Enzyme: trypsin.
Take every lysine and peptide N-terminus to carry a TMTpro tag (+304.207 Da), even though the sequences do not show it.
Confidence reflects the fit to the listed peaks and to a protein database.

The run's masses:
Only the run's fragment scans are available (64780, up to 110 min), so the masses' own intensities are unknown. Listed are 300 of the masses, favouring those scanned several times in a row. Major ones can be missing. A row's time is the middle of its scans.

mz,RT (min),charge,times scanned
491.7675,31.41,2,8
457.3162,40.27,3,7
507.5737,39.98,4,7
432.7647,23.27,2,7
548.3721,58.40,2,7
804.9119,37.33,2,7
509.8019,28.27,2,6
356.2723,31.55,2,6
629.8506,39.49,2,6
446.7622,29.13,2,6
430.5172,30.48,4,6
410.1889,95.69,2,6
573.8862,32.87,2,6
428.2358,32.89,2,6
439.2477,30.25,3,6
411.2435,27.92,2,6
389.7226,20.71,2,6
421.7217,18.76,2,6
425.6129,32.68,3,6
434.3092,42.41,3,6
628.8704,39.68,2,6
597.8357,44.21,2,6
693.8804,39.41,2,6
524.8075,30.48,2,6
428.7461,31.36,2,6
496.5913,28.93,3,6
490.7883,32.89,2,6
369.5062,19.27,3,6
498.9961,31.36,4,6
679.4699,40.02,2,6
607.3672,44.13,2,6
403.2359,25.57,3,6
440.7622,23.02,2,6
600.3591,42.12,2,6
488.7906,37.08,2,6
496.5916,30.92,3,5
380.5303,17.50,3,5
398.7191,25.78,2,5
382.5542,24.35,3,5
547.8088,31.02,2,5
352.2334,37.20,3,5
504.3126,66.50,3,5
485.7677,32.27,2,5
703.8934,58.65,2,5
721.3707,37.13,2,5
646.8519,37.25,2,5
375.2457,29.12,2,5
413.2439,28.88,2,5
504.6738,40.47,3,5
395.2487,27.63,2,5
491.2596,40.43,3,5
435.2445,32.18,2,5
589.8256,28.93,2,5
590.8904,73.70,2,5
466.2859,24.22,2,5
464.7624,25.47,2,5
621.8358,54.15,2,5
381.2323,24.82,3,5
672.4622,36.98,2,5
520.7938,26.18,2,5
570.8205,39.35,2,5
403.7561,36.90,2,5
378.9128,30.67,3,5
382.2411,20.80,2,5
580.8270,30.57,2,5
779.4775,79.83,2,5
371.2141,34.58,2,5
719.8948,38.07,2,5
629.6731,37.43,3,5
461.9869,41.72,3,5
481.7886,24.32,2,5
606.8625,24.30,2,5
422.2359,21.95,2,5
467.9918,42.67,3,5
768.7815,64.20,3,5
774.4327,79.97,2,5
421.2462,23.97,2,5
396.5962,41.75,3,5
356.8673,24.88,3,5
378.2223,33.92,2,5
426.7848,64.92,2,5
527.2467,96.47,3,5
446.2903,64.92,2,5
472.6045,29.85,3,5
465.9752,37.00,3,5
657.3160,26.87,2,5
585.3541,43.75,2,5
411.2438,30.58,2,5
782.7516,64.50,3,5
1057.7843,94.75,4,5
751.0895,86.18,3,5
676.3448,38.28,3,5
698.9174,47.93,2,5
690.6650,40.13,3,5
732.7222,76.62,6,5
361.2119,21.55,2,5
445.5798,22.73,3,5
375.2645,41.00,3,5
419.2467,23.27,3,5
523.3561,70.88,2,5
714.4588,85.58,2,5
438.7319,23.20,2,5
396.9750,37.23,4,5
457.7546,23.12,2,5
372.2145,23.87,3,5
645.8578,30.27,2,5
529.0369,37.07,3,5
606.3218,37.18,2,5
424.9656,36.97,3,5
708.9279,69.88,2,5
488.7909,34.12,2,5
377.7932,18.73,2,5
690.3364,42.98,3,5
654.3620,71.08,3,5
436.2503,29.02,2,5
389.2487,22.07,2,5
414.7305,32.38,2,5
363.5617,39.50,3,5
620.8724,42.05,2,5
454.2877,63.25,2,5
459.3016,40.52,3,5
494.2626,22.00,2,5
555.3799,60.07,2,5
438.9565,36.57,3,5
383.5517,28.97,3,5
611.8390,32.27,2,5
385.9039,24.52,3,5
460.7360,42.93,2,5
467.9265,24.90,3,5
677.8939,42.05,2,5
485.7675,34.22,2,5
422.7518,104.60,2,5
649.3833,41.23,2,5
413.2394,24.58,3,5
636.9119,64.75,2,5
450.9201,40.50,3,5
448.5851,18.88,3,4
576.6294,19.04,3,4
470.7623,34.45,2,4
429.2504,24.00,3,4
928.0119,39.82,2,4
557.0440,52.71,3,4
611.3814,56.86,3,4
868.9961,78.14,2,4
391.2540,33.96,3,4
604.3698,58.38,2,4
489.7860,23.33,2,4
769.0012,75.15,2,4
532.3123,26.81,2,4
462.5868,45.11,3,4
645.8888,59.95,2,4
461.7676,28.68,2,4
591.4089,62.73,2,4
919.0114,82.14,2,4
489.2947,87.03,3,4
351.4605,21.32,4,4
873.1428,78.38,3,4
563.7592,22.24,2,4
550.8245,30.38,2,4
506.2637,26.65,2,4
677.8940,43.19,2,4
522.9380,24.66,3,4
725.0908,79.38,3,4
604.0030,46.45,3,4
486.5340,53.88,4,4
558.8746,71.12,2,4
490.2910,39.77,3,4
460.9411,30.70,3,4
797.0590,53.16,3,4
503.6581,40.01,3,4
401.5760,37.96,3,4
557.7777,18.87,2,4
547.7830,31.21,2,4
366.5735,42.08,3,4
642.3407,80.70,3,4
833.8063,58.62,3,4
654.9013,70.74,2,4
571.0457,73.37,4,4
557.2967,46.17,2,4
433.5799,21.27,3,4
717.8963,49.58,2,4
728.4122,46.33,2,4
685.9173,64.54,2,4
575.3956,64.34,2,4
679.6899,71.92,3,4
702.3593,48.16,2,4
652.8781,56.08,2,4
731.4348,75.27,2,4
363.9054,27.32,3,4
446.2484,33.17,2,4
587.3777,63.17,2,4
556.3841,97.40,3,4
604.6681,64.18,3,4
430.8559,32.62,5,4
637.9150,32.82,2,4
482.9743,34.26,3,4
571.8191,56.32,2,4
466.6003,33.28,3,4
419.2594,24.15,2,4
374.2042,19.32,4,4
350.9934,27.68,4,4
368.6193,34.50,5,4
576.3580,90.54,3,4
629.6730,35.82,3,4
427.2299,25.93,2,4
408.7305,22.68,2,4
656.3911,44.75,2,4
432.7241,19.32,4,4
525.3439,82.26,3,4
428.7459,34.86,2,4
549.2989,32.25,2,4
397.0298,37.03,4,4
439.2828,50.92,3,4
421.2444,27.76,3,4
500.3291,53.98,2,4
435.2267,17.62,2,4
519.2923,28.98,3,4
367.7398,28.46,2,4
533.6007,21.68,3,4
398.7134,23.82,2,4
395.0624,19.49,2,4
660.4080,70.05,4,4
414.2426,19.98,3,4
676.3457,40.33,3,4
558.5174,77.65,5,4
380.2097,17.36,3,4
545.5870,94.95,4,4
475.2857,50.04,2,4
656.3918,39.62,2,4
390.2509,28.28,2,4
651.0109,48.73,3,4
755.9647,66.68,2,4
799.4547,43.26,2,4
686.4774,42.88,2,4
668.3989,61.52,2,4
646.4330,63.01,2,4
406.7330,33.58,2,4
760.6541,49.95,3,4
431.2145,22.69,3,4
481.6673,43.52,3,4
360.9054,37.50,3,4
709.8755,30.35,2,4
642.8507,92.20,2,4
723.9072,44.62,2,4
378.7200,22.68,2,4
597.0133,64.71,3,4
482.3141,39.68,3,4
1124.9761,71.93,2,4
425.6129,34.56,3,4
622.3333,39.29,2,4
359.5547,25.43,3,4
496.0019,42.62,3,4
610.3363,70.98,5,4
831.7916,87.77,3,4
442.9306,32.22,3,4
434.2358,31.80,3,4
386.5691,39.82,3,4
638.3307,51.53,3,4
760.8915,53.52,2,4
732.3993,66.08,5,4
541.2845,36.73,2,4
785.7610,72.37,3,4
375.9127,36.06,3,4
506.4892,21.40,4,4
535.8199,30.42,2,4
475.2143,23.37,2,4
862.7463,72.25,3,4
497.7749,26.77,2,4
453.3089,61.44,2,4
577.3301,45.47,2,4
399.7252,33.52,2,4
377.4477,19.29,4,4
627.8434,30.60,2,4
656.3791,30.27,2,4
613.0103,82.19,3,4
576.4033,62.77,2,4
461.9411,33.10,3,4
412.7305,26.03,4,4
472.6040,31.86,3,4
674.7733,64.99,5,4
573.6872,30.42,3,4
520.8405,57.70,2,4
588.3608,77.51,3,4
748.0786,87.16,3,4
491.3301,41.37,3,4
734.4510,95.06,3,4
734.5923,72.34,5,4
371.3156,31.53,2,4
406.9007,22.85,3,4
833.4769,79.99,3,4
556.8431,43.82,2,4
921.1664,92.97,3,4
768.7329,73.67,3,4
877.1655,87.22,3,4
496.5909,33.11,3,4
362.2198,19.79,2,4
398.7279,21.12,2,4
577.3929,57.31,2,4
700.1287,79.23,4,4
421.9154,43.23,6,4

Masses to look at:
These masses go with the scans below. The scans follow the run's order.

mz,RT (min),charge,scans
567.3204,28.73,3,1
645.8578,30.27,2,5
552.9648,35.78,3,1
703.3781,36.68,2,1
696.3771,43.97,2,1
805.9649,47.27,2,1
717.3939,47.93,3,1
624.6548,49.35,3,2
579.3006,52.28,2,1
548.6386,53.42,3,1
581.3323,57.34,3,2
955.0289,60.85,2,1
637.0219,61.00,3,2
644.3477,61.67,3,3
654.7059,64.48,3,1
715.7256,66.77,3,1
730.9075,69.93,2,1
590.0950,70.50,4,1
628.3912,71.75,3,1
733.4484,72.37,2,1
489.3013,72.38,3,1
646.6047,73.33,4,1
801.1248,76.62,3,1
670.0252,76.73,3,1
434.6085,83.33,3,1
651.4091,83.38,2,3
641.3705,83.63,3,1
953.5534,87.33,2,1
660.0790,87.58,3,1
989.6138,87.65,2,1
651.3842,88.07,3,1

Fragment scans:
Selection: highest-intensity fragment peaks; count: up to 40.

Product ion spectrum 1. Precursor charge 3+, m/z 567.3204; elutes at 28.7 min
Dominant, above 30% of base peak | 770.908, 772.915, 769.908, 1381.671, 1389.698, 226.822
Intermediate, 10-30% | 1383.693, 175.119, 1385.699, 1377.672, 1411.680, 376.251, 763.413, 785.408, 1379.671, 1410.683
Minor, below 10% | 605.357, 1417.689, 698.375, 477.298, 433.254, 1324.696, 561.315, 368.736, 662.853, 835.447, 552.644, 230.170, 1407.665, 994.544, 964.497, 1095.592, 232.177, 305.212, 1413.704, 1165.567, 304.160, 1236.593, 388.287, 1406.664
Leading candidate: ATQTEEKER, 0.99
Ions assigned: 175.119 (y1) | 304.160 (y2) | 305.212 (intact tag) | 368.736 (y3(2+)) | 376.251 (b1) | 433.254 (y4(2+)) | 477.298 (b2) | 561.315 (p-18(3+)) | 605.357 (b3) | 662.853 (y8(2+)) | 763.413 (b8(2+)) | 835.447 (b5) | 964.497 (b6) | 994.544 (y5) | 1095.592 (y6) | 1324.696 (y8)

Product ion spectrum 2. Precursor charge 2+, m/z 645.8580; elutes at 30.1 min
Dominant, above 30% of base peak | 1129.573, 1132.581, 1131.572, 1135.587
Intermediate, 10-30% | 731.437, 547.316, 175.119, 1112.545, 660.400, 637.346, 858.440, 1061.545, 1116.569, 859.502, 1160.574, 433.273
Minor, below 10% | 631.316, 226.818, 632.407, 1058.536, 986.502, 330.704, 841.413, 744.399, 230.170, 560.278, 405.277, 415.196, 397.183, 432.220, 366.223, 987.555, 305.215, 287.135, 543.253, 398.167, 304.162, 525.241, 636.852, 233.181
Leading candidate: QNLAQQER, 0.99
Ions assigned: 175.119 (y1) | 287.135 (y2-17) | 304.162 (y2) | 305.215 (intact tag) | 405.277 (a1) | 415.196 (y3-17) | 432.220 (y3) | 433.273 (b1) | 543.253 (y4-17) | 547.316 (b2) | 560.278 (y4) | 631.316 (y5) | 632.407 (a3) | 636.852 (p-18(2+)) | 637.346 (p-17(2+)) | 660.400 (b3) | 731.437 (b4) | 744.399 (y6) | 841.413 (y7-17) | 858.440 (y7) | 859.502 (b5) | 987.555 (b6)

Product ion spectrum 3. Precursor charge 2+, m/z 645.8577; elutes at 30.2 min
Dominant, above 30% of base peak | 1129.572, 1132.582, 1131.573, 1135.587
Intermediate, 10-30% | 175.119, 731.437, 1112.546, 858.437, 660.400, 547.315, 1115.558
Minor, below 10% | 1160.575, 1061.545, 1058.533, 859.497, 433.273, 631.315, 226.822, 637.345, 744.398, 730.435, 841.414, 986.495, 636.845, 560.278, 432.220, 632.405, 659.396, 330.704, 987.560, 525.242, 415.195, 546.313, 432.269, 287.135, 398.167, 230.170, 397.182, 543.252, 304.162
Same precursor as scan 2 and at about the same time. Recurring here: scan 2's b6, y1, y2, y3, y4, y5, y6 and y7.
Leading candidate: QNLAQQER, 0.99
Ions assigned: 175.119 (y1) | 287.135 (y2-17) | 304.162 (y2) | 415.195 (y3-17) | 432.220 (y3) | 433.273 (b1) | 543.252 (y4-17) | 547.315 (b2) | 560.278 (y4) | 631.315 (y5) | 632.405 (a3) | 637.345 (p-17(2+)) | 660.400 (b3) | 731.437 (b4) | 744.398 (y6) | 841.414 (y7-17) | 858.437 (y7) | 859.497 (b5) | 987.560 (b6)

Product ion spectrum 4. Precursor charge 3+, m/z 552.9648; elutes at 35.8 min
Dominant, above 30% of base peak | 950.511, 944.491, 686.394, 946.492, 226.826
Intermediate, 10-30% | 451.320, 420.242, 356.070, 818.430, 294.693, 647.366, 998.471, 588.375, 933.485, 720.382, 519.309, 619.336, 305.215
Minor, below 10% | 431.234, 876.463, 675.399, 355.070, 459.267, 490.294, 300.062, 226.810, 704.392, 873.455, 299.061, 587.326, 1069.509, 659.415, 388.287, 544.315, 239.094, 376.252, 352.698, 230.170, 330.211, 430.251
Leading candidate: ANETYN[Deamidated]AHK, 0.98
Ions assigned: 294.693 (y2(2+)) | 305.215 (intact tag) | 330.211 (y3(2+)) | 376.252 (b1) | 451.320 (y1) | 490.294 (b2) | 588.375 (y2) | 619.336 (b3) | 659.415 (y3) | 720.382 (b4) | 998.471 (b6) | 1069.509 (b7)

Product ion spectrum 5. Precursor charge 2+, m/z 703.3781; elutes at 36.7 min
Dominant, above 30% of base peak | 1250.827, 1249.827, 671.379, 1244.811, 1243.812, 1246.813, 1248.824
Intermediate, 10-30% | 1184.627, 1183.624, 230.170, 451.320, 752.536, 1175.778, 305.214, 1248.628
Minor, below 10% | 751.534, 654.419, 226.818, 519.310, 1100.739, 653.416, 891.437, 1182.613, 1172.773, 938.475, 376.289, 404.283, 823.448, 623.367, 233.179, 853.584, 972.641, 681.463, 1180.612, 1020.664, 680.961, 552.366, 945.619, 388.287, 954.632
Leading candidate: no peptide assigned

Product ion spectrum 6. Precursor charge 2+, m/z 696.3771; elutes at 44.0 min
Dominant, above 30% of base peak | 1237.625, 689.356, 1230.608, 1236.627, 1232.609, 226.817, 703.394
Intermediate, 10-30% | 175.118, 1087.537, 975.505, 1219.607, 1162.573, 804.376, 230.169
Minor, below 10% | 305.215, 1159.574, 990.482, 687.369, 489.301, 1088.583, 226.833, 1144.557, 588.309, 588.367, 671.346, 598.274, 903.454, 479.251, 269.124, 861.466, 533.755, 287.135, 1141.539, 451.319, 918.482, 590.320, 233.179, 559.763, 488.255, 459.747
Leading candidate: PSVDTGGGLER, 0.99
Ions assigned: 175.118 (y1) | 287.135 (y2-17) | 305.215 (intact tag) | 489.301 (b2) | 588.309 (y6) | 588.367 (b3) | 671.346 (y7-18) | 687.369 (p-18(2+)) | 689.356 (y7) | 703.394 (b4) | 804.376 (y8) | 861.466 (b6) | 903.454 (y9) | 918.482 (b7) | 975.505 (b8) | 990.482 (y10) | 1088.583 (b9)

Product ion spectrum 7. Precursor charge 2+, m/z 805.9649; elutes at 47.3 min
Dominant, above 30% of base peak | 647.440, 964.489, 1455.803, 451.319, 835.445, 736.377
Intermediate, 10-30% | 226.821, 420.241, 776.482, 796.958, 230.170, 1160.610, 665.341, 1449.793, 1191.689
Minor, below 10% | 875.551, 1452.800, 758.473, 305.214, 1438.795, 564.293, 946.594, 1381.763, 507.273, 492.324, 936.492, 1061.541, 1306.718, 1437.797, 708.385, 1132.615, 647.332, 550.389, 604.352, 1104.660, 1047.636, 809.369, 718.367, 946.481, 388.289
Leading candidate: DSGTAVEPVK, 0.99
Ions assigned: 305.214 (intact tag) | 420.241 (b1) | 451.319 (y1) | 507.273 (b2) | 550.389 (y2) | 564.293 (b3) | 647.332 (b4-18) | 647.440 (y3) | 665.341 (b4) | 708.385 (a5) | 718.367 (b5-18) | 736.377 (b5) | 758.473 (y4-18) | 776.482 (y4) | 796.958 (p-18(2+)) | 835.445 (b6) | 875.551 (y5) | 936.492 (a7) | 946.481 (b7-18) | 946.594 (y6) | 964.489 (b7) | 1047.636 (y7) | 1061.541 (b8) | 1104.660 (y8) | 1132.615 (a9) | 1160.610 (b9) | 1191.689 (y9)

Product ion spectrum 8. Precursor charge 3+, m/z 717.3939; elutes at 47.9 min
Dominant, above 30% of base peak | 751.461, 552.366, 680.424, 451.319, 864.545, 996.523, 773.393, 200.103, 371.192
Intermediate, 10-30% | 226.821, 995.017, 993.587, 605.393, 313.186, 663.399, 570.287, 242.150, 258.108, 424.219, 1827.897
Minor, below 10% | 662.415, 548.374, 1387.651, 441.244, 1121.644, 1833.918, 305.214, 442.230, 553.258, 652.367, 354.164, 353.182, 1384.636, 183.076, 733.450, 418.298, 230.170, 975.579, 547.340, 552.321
Leading candidate: LEQGDREGLQDGPK, 0.90
Ions assigned: 305.214 (intact tag) | 418.298 (b1) | 451.319 (y1) | 547.340 (b2) | 548.374 (y2) | 605.393 (y3) | 652.367 (y9(2+)) | 773.393 (b11(2+))

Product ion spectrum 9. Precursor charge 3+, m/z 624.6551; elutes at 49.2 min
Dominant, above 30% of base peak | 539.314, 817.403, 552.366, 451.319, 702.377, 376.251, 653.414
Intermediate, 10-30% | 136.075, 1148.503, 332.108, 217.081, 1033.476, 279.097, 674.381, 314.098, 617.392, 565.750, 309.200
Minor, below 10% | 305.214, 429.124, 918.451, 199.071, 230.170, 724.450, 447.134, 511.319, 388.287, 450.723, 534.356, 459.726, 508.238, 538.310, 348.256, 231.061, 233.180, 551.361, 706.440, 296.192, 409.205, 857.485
Leading candidate: AYYDTDDATTK, 0.99
Ions assigned: 136.075 (immonium Y) | 199.071 (DT-18 internal) | 217.081 (DT internal) | 231.061 (DD internal) | 279.097 (YD internal) | 305.214 (intact tag) | 314.098 (DTD-18 internal) | 332.108 (DTD internal) | 348.256 (a1) | 376.251 (b1) | 447.134 (DTDD internal) | 451.319 (y1) | 511.319 (a2) | 534.356 (y2-18) | 539.314 (b2) | 552.366 (y2) | 653.414 (y3) | 674.381 (a3) | 702.377 (b3) | 706.440 (y4-18) | 724.450 (y4) | 817.403 (b4) | 918.451 (b5) | 1033.476 (b6) | 1148.503 (b7)

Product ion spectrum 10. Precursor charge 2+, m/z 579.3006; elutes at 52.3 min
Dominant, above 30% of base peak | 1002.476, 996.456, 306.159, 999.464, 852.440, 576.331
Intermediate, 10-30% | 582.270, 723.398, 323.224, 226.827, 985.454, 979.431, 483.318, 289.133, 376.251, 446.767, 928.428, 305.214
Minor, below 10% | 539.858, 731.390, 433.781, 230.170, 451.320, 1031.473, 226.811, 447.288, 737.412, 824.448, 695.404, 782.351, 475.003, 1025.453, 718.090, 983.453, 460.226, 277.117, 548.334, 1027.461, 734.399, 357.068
Leading candidate: AAEFEMR, 0.95
Ions assigned: 289.133 (y2-17) | 305.214 (intact tag) | 306.159 (y2) | 376.251 (b1) | 447.288 (b2) | 548.334 (a3) | 576.331 (b3) | 582.270 (y4) | 695.404 (a4) | 723.398 (b4) | 782.351 (y6) | 824.448 (a5) | 852.440 (b5)

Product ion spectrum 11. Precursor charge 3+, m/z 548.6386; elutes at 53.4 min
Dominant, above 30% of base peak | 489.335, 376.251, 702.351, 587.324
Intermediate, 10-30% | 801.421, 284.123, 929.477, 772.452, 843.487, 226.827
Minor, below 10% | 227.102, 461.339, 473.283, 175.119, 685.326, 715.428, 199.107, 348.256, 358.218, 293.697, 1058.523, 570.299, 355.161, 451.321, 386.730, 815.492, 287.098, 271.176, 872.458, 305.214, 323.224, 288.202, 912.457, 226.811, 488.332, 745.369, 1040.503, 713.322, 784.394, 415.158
Leading candidate: AIPEGAVDNGQLR, 0.99
Ions assigned: 175.119 (y1) | 199.107 (PE-28 internal) | 227.102 (PE internal) | 271.176 (y2-17) | 284.123 (PEG internal) | 287.098 (DNG internal) | 288.202 (y2) | 305.214 (intact tag) | 348.256 (a1) | 355.161 (PEGA internal) | 376.251 (b1) | 415.158 (DNGQ internal) | 461.339 (a2) | 473.283 (y4) | 489.335 (b2) | 570.299 (y5-17) | 587.324 (y5) | 685.326 (y6-17) | 702.351 (y6) | 715.428 (b4) | 772.452 (b5) | 784.394 (y7-17) | 801.421 (y7) | 815.492 (a6) | 843.487 (b6) | 872.458 (y8) | 912.457 (y9-17) | 929.477 (y9) | 1040.503 (y10-18) | 1058.523 (y10)

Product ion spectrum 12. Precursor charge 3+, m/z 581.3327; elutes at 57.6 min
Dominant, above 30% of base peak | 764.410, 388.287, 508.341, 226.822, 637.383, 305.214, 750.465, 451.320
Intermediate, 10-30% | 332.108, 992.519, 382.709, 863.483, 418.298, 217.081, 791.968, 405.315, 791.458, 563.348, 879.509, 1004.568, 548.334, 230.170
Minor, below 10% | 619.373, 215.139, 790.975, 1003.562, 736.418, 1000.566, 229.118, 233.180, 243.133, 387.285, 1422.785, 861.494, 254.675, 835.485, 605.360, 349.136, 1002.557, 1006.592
Leading candidate: no peptide assigned

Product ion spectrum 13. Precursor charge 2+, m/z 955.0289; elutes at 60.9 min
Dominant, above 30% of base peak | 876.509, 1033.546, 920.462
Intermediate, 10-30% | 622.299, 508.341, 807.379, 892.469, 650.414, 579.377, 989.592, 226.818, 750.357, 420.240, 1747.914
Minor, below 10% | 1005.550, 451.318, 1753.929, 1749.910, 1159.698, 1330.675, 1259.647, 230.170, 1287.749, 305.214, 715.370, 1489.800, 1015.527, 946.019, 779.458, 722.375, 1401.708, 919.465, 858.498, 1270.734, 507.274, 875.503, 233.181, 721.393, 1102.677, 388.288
Leading candidate: DSDQGLIPEAAGK, 0.99
Ions assigned: 305.214 (intact tag) | 420.240 (b1) | 451.318 (y1) | 507.274 (b2) | 508.341 (y2) | 579.377 (y3) | 622.299 (b3) | 650.414 (y4) | 750.357 (b4) | 779.458 (y5) | 807.379 (b5) | 858.498 (y6-18) | 876.509 (y6) | 892.469 (a6) | 920.462 (b6) | 946.019 (p-18(2+)) | 989.592 (y7) | 1005.550 (a7) | 1015.527 (b7-18) | 1033.546 (b7) | 1102.677 (y8) | 1159.698 (y9) | 1259.647 (b9) | 1270.734 (y10-17) | 1287.749 (y10) | 1330.675 (b10) | 1401.708 (b11)

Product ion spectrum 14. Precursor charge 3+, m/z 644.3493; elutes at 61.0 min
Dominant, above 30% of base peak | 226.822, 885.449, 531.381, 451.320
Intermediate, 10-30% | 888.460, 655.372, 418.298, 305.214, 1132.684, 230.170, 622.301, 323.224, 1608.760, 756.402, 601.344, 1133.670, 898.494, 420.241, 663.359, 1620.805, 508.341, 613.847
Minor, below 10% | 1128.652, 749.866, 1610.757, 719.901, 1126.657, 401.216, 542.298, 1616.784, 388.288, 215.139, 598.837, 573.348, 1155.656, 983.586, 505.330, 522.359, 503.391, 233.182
Leading candidate: DSDQGLIPEAAGK and a sodium ion in place of a proton (+21.982 Da), position not fixed by the fragments, 0.40
Ions assigned: 305.214 (intact tag) | 420.241 (b1) | 451.320 (y1) | 508.341 (y2) | 622.301 (b3) | 655.372 (y10(2+)) | 756.402 (y12(2+)) | 898.494 (y6)

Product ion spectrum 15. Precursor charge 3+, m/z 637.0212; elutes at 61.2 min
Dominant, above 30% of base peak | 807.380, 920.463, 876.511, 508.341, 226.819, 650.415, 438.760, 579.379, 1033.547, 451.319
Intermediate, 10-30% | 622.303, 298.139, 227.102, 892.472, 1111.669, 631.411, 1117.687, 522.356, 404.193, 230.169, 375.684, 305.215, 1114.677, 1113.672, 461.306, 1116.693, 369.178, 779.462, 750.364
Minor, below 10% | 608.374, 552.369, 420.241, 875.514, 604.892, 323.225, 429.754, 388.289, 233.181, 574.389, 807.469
Same neutral mass as scan 13, at another charge and at about the same time. The peaks in common include that scan's b6, b7, y1, y2, y3, y4, y5 and y6.
Leading candidate: DSDQGLIPEAAGK, 0.99
Ions assigned: 227.102 (PE internal) | 298.139 (PEA internal) | 305.215 (intact tag) | 369.178 (PEAA internal) | 420.241 (b1) | 429.754 (y6-18(2+)) | 438.760 (y6(2+)) | 451.319 (y1) | 508.341 (y2) | 579.379 (y3) | 622.303 (b3) | 650.415 (y4) | 750.364 (b4) | 779.462 (y5) | 807.380 (b5) | 876.511 (y6) | 892.472 (a6) | 920.463 (b6) | 1033.547 (b7)

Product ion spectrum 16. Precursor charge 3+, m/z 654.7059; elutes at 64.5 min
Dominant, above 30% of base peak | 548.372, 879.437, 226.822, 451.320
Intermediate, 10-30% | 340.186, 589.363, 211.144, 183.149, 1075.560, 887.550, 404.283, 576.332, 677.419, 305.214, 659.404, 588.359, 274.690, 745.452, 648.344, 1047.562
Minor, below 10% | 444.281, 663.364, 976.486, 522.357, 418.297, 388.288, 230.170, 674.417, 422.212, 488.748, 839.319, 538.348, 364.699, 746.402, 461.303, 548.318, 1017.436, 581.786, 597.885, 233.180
Leading candidate: VGN[Deamidated]STDPVPLEPK, 0.99
Ions assigned: 183.149 (PL-28 internal) | 211.144 (PL internal) | 274.690 (y2(2+)) | 305.214 (intact tag) | 340.186 (PLE internal) | 404.283 (b1) | 444.281 (y5(2+)) | 451.320 (y1) | 461.303 (b2) | 548.372 (y2) | 576.332 (b3) | 659.404 (y3-18) | 663.364 (b4) | 677.419 (y3) | 746.402 (b5-18) | 879.437 (b6) | 887.550 (y5) | 976.486 (b7) | 1047.562 (a8) | 1075.560 (b8)

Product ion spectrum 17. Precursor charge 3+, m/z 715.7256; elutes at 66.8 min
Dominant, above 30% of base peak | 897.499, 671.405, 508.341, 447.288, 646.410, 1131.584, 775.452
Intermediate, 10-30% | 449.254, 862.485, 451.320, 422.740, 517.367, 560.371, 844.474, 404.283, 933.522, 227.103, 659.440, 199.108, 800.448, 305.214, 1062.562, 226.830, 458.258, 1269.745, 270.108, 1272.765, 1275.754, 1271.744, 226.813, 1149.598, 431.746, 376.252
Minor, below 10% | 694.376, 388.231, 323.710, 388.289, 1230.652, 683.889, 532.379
Leading candidate: VLEQ[Deamidated]SAESVPEYGK, 0.99
Ions assigned: 199.108 (PE-28 internal) | 227.103 (PE internal) | 305.214 (intact tag) | 404.283 (b1) | 449.254 (y5(2+)) | 451.320 (y1) | 508.341 (y2) | 517.367 (b2) | 646.410 (b3) | 671.405 (y3) | 775.452 (b4) | 800.448 (y4) | 844.474 (b5-18) | 862.485 (b5) | 897.499 (y5) | 933.522 (b6) | 1062.562 (b7) | 1131.584 (b8-18) | 1149.598 (b8) | 1230.652 (b9-18)

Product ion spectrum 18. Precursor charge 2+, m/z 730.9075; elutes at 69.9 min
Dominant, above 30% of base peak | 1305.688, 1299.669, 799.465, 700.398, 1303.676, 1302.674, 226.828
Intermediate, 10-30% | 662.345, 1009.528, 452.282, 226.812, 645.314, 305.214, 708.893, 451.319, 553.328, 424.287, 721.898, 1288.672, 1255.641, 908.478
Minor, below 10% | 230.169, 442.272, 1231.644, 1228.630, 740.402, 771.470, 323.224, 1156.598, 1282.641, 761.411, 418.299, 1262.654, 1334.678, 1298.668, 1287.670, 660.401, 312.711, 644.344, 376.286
Leading candidate: FTFVPTTSTR, 0.90
Ions assigned: 305.214 (intact tag) | 424.287 (a1) | 452.282 (b1) | 553.328 (b2) | 645.314 (y6-17) | 662.345 (y6) | 700.398 (b3) | 721.898 (p-18(2+)) | 761.411 (y7) | 771.470 (a4) | 799.465 (b4) | 908.478 (y8) | 1009.528 (y9)

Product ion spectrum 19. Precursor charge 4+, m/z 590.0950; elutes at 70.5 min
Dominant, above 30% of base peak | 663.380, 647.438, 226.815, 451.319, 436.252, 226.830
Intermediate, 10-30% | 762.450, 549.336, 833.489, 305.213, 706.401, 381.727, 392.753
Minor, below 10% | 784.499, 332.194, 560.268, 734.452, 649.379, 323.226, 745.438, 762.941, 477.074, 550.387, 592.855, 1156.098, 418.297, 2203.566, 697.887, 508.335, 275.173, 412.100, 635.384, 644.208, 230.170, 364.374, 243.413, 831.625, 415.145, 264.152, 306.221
Leading candidate: MINVALNNGTLQHPVK, 0.99
Ions assigned: 305.213 (intact tag) | 392.753 (y4(2+)) | 436.252 (b1) | 451.319 (y1) | 549.336 (b2) | 550.387 (y2) | 635.384 (a3) | 647.438 (y3) | 649.379 (y9(2+)) | 663.380 (b3) | 697.887 (y10-17(2+)) | 706.401 (y10(2+)) | 734.452 (a4) | 762.450 (b4) | 762.941 (y11(2+)) | 784.499 (y4) | 833.489 (b5)

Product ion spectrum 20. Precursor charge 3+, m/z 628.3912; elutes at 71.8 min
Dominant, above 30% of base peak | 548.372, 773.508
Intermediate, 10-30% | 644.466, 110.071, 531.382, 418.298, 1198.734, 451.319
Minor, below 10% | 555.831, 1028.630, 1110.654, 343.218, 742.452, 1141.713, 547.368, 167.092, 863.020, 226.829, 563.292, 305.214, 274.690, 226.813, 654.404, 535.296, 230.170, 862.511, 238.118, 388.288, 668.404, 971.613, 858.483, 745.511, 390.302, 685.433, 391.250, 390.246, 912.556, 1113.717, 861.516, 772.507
Leading candidate: LLIEPTGLGHPK, 0.99
Ions assigned: 110.071 (immonium H) | 274.690 (y2(2+)) | 305.214 (intact tag) | 343.218 (y3(2+)) | 390.302 (a1) | 418.298 (b1) | 451.319 (y1) | 531.382 (b2) | 548.372 (y2) | 555.831 (y8(2+)) | 563.292 (PTGLGH internal) | 644.466 (b3) | 668.404 (b10(2+)) | 685.433 (y3) | 742.452 (y4) | 745.511 (a4) | 773.508 (b4) | 912.556 (y6) | 971.613 (b6) | 1028.630 (b7) | 1110.654 (y8) | 1113.717 (a8) | 1141.713 (b8) | 1198.734 (b9)

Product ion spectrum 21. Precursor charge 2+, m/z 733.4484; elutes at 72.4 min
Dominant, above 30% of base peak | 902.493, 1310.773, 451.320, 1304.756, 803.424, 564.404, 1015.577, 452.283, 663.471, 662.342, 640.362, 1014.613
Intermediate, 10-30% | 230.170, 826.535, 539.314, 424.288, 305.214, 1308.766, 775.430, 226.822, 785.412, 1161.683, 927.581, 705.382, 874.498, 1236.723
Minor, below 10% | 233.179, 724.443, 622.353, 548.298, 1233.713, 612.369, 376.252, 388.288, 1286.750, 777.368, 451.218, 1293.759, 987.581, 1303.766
Leading candidate: FSTYVIK, 0.99
Ions assigned: 305.214 (intact tag) | 424.288 (a1) | 451.218 (STYV internal) | 451.320 (y1) | 452.283 (b1) | 539.314 (b2) | 564.404 (y2) | 612.369 (a3) | 622.353 (b3-18) | 640.362 (b3) | 663.471 (y3) | 724.443 (p-18(2+)) | 775.430 (a4) | 785.412 (b4-18) | 803.424 (b4) | 826.535 (y4) | 874.498 (a5) | 902.493 (b5) | 927.581 (y5) | 987.581 (a6) | 1014.613 (y6) | 1015.577 (b6)

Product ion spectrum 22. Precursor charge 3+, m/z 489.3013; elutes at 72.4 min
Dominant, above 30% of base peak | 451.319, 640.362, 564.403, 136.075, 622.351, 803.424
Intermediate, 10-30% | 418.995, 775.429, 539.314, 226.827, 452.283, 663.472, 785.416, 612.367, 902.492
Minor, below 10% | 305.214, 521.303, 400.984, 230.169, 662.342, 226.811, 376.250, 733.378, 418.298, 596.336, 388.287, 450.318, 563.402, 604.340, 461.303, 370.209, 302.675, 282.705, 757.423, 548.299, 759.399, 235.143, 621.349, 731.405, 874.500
Same neutral mass as scan 21, in a different charge state and at about the same time. Recurring here: that scan's b1, b2, b3, b4, b5, y1, y2 and y3.
Leading candidate: FSTYVIK, 0.99
Ions assigned: 136.075 (immonium Y) | 282.705 (y2(2+)) | 305.214 (intact tag) | 451.319 (y1) | 452.283 (b1) | 521.303 (b2-18) | 539.314 (b2) | 564.403 (y2) | 612.367 (a3) | 622.351 (b3-18) | 640.362 (b3) | 663.472 (y3) | 775.429 (a4) | 785.416 (b4-18) | 803.424 (b4) | 874.500 (a5) | 902.492 (b5)

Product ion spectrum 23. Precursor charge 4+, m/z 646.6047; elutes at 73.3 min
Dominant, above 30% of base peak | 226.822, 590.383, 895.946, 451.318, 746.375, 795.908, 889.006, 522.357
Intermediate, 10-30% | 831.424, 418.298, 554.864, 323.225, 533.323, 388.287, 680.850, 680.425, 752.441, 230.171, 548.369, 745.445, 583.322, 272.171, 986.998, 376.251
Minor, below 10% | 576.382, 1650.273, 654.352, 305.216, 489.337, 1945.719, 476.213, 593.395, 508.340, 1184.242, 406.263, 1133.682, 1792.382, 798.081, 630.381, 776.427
Leading candidate: AEQLAEREEMVAELSAAK, 0.99
Ions assigned: 305.216 (intact tag) | 376.251 (b1) | 451.318 (y1) | 522.357 (y2) | 593.395 (y3) | 680.425 (y4) | 680.850 (b9(2+)) | 746.375 (b10(2+)) | 795.908 (b11(2+)) | 831.424 (b12(2+)) | 895.946 (b13(2+)) | 986.998 (b15-18(2+))

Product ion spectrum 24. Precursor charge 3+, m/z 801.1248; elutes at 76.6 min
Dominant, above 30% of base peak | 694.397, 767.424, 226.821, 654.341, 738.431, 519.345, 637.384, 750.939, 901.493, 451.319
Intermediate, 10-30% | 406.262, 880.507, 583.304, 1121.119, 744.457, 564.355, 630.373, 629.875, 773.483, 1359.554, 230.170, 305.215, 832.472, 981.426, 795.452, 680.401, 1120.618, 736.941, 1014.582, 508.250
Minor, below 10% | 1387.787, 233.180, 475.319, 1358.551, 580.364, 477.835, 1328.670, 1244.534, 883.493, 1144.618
Leading candidate: GM[Oxidation]EFKAVLAYESK, 0.20; or GM[Oxidation]EFKAVLYAESK, 0.10
These differ by one swap of neighbours.
Ions assigned (top candidate): 305.215 (intact tag) | 451.319 (y1) | 694.397 (b7(2+)) | 750.939 (b8(2+)) | 795.452 (p-17(3+)) | 901.493 (y5) | 1014.582 (y6) | 1387.787 (b7)

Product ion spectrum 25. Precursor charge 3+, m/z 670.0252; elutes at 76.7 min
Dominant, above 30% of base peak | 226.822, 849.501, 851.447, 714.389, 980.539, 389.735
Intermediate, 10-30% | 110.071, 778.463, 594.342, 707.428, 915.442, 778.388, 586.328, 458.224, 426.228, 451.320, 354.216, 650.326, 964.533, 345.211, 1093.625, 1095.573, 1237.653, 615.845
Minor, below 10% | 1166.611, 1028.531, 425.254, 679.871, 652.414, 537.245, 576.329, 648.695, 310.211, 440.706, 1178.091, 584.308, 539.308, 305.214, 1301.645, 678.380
Leading candidate: STTLAAMIHQINM[Oxidation]TR, 0.99
Ions assigned: 110.071 (immonium H) | 305.214 (intact tag) | 426.228 (y7-64(2+)) | 458.224 (y7(2+)) | 537.245 (y4) | 576.329 (b3-18) | 586.328 (y5-64) | 594.342 (b3) | 615.845 (b9(2+)) | 648.695 (p-64(3+)) | 650.326 (y5) | 679.871 (b10(2+)) | 707.428 (b4) | 714.389 (y6-64) | 778.388 (y6) | 778.463 (b5) | 849.501 (b6) | 851.447 (y7-64) | 915.442 (y7) | 964.533 (y8-64) | 980.539 (b7) | 1028.531 (y8) | 1093.625 (b8) | 1095.573 (y9-64) | 1166.611 (y10-64) | 1237.653 (y11-64) | 1301.645 (y11)

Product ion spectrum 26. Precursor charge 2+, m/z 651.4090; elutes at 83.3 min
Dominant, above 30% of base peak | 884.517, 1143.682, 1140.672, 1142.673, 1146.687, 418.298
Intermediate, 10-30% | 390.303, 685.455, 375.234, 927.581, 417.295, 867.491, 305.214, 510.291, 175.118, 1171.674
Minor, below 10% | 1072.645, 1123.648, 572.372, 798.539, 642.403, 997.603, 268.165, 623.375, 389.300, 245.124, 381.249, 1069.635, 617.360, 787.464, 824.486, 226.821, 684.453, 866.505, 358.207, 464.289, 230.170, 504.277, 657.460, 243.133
Leading candidate: LPGILELSR, 0.99
Ions assigned: 175.118 (y1) | 243.133 (LE internal) | 245.124 (y2-17) | 268.165 (PGI internal) | 305.214 (intact tag) | 358.207 (y3-17) | 375.234 (y3) | 381.249 (PGIL internal) | 390.303 (a1) | 418.298 (b1) | 504.277 (y4) | 510.291 (PGILE internal) | 572.372 (b3) | 617.360 (y5) | 623.375 (PGILEL internal) | 642.403 (p-18(2+)) | 657.460 (a4) | 685.455 (b4) | 787.464 (y7) | 798.539 (b5) | 866.505 (y8-18) | 867.491 (y8-17) | 884.517 (y8) | 927.581 (b6)

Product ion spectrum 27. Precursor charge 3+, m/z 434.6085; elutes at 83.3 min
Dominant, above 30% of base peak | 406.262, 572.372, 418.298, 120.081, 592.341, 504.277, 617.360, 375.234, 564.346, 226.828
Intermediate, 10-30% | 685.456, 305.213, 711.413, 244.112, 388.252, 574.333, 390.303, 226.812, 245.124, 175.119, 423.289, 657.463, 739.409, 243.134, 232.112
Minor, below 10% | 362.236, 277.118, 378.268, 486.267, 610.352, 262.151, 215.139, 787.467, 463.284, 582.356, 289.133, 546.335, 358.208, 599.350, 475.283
The same neutral mass as scan 26, at another charge and at about the same time. The peaks in common include scan 26's b1, b3, b4, y1, y3, y4, y5 and y7.
Leading candidate: LPGILELSR, 0.99
Ions assigned: 175.119 (y1) | 215.139 (LE-28 internal) | 243.134 (LE internal) | 245.124 (y2-17) | 262.151 (y2) | 305.213 (intact tag) | 358.208 (y3-17) | 375.234 (y3) | 390.303 (a1) | 418.298 (b1) | 486.267 (y4-18) | 504.277 (y4) | 572.372 (b3) | 599.350 (y5-18) | 617.360 (y5) | 657.463 (a4) | 685.456 (b4) | 787.467 (y7)

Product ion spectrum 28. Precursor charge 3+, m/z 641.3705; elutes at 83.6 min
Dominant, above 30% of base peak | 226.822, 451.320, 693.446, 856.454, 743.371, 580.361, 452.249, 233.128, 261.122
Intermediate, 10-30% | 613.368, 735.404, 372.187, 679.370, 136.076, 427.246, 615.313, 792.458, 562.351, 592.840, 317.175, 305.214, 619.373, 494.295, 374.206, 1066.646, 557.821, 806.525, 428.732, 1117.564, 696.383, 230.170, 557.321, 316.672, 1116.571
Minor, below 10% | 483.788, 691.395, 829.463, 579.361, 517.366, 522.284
Leading candidate: M[Oxidation]YQLPYLLEK, 0.99
Ions assigned: 136.076 (immonium Y) | 233.128 (PY-28 internal) | 261.122 (PY internal) | 305.214 (intact tag) | 374.206 (LPY internal) | 451.320 (y1) | 452.249 (b1) | 562.351 (y2-18) | 580.361 (y2) | 615.313 (b2) | 679.370 (b3-64) | 693.446 (y3) | 743.371 (b3) | 792.458 (b4-64) | 806.525 (y4) | 856.454 (b4) | 1066.646 (y6) | 1116.571 (b6)

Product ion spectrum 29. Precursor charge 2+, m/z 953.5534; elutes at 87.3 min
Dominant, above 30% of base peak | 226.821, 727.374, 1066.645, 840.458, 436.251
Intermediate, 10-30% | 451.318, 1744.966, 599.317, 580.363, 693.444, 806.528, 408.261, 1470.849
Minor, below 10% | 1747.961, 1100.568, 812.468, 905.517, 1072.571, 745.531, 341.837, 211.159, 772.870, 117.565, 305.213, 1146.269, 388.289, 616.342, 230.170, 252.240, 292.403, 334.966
Against scan 28, the neutral mass is about 16.00 Da lighter. Recurring here: scan 28's y1, y2, y3, y4 and y6. Moved by the same mass: that scan's b1 to 436.251, b2 to 599.317, b3 to 727.374, b4 to 840.458, b6 to 1100.568.
Leading candidate: MYQLPYLLEK, 0.99
Ions assigned: 305.213 (intact tag) | 408.261 (a1) | 436.251 (b1) | 451.318 (y1) | 580.363 (y2) | 599.317 (b2) | 693.444 (y3) | 727.374 (b3) | 806.528 (y4) | 812.468 (a4) | 840.458 (b4) | 1066.645 (y6) | 1072.571 (a6) | 1100.568 (b6) | 1470.849 (y9)

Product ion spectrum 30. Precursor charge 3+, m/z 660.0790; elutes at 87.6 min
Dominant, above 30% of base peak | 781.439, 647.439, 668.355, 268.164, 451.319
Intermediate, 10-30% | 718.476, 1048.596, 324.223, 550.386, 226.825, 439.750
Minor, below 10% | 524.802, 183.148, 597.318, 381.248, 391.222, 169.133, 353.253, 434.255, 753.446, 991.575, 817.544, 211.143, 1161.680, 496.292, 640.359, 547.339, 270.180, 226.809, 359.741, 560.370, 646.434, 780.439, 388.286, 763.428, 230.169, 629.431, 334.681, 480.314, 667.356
Leading candidate: EYALPIGLVAPVK, 0.99
Ions assigned: 183.148 (LP-28 internal) | 211.143 (LP internal) | 268.164 (PIG internal) | 270.180 (GLV internal) | 324.223 (y3(2+)) | 359.741 (y4(2+)) | 381.248 (LPIG internal) | 434.255 (b1) | 451.319 (y1) | 480.314 (PIGLV internal) | 550.386 (y2) | 597.318 (b2) | 629.431 (y3-18) | 640.359 (a3) | 647.439 (y3) | 668.355 (b3) | 718.476 (y4) | 753.446 (a4) | 763.428 (b4-18) | 781.439 (b4) | 817.544 (y5) | 991.575 (b6) | 1048.596 (b7) | 1161.680 (b8)

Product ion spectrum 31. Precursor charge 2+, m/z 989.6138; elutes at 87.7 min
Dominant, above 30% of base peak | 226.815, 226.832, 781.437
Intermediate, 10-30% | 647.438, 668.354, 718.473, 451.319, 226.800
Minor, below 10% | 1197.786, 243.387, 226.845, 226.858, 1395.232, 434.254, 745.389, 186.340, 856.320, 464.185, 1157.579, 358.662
Same neutral mass as scan 30, at another charge and at about the same time. The peaks in common include scan 30's b1, b3, b4, y1, y3 and y4.
Leading candidate: EYALPIGLVAPVK, 0.99
Ions assigned: 434.254 (b1) | 451.319 (y1) | 647.438 (y3) | 668.354 (b3) | 718.473 (y4) | 781.437 (b4) | 1197.786 (y9)

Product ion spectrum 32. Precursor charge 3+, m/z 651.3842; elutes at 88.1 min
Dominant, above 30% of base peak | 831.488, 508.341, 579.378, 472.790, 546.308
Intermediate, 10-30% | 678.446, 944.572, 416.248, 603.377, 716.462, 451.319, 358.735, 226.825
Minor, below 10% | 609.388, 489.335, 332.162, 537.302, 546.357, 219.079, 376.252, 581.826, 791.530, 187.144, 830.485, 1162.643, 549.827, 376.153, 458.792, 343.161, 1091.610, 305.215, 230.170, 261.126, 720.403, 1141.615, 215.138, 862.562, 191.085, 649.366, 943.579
Leading candidate: no confident match
A peptide near this m/z would explain some peaks: ALGGLDIM[Oxidation]ALVAGK, 3+, precursor 651.73. Ions: 451.319 (y1) | 489.335 (b2) | 508.341 (y2) | 546.357 (b3) | 579.378 (y3) | 603.377 (b4) | 678.446 (y4) | 716.462 (b5) | 791.530 (y5) | 831.488 (b6) | 944.572 (b7) | 1091.610 (b8) | 1162.643 (b9)

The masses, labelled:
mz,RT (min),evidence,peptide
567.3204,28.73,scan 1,ATQTEEKER
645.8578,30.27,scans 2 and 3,QNLAQQER
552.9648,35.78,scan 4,ANETYN[Deamidated]AHK
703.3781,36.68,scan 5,not assigned
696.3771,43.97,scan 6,PSVDTGGGLER
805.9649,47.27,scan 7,DSGTAVEPVK
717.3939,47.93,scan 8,LEQGDREGLQDGPK
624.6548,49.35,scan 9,AYYDTDDATTK
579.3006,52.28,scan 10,AAEFEMR
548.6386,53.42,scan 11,AIPEGAVDNGQLR
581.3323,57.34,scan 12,not assigned
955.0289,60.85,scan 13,DSDQGLIPEAAGK
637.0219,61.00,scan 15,DSDQGLIPEAAGK
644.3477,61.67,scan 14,"DSDQGLIPEAAGK, carrying a sodium ion in place of a proton (+21.982 Da) at an undetermined site (only a guess)"
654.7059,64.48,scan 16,VGN[Deamidated]STDPVPLEPK
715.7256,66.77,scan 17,VLEQ[Deamidated]SAESVPEYGK
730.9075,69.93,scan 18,FTFVPTTSTR
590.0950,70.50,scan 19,MINVALNNGTLQHPVK
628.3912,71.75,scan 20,LLIEPTGLGHPK
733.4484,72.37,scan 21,FSTYVIK
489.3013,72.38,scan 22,FSTYVIK
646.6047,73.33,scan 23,AEQLAEREEMVAELSAAK
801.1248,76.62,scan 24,GM[Oxidation]EFKAVLAYESK (only a guess)
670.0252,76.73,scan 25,STTLAAMIHQINM[Oxidation]TR
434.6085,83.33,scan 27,LPGILELSR
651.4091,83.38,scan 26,LPGILELSR
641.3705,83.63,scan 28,M[Oxidation]YQLPYLLEK
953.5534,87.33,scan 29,MYQLPYLLEK
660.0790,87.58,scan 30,EYALPIGLVAPVK
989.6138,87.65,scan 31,EYALPIGLVAPVK
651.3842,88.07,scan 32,not assigned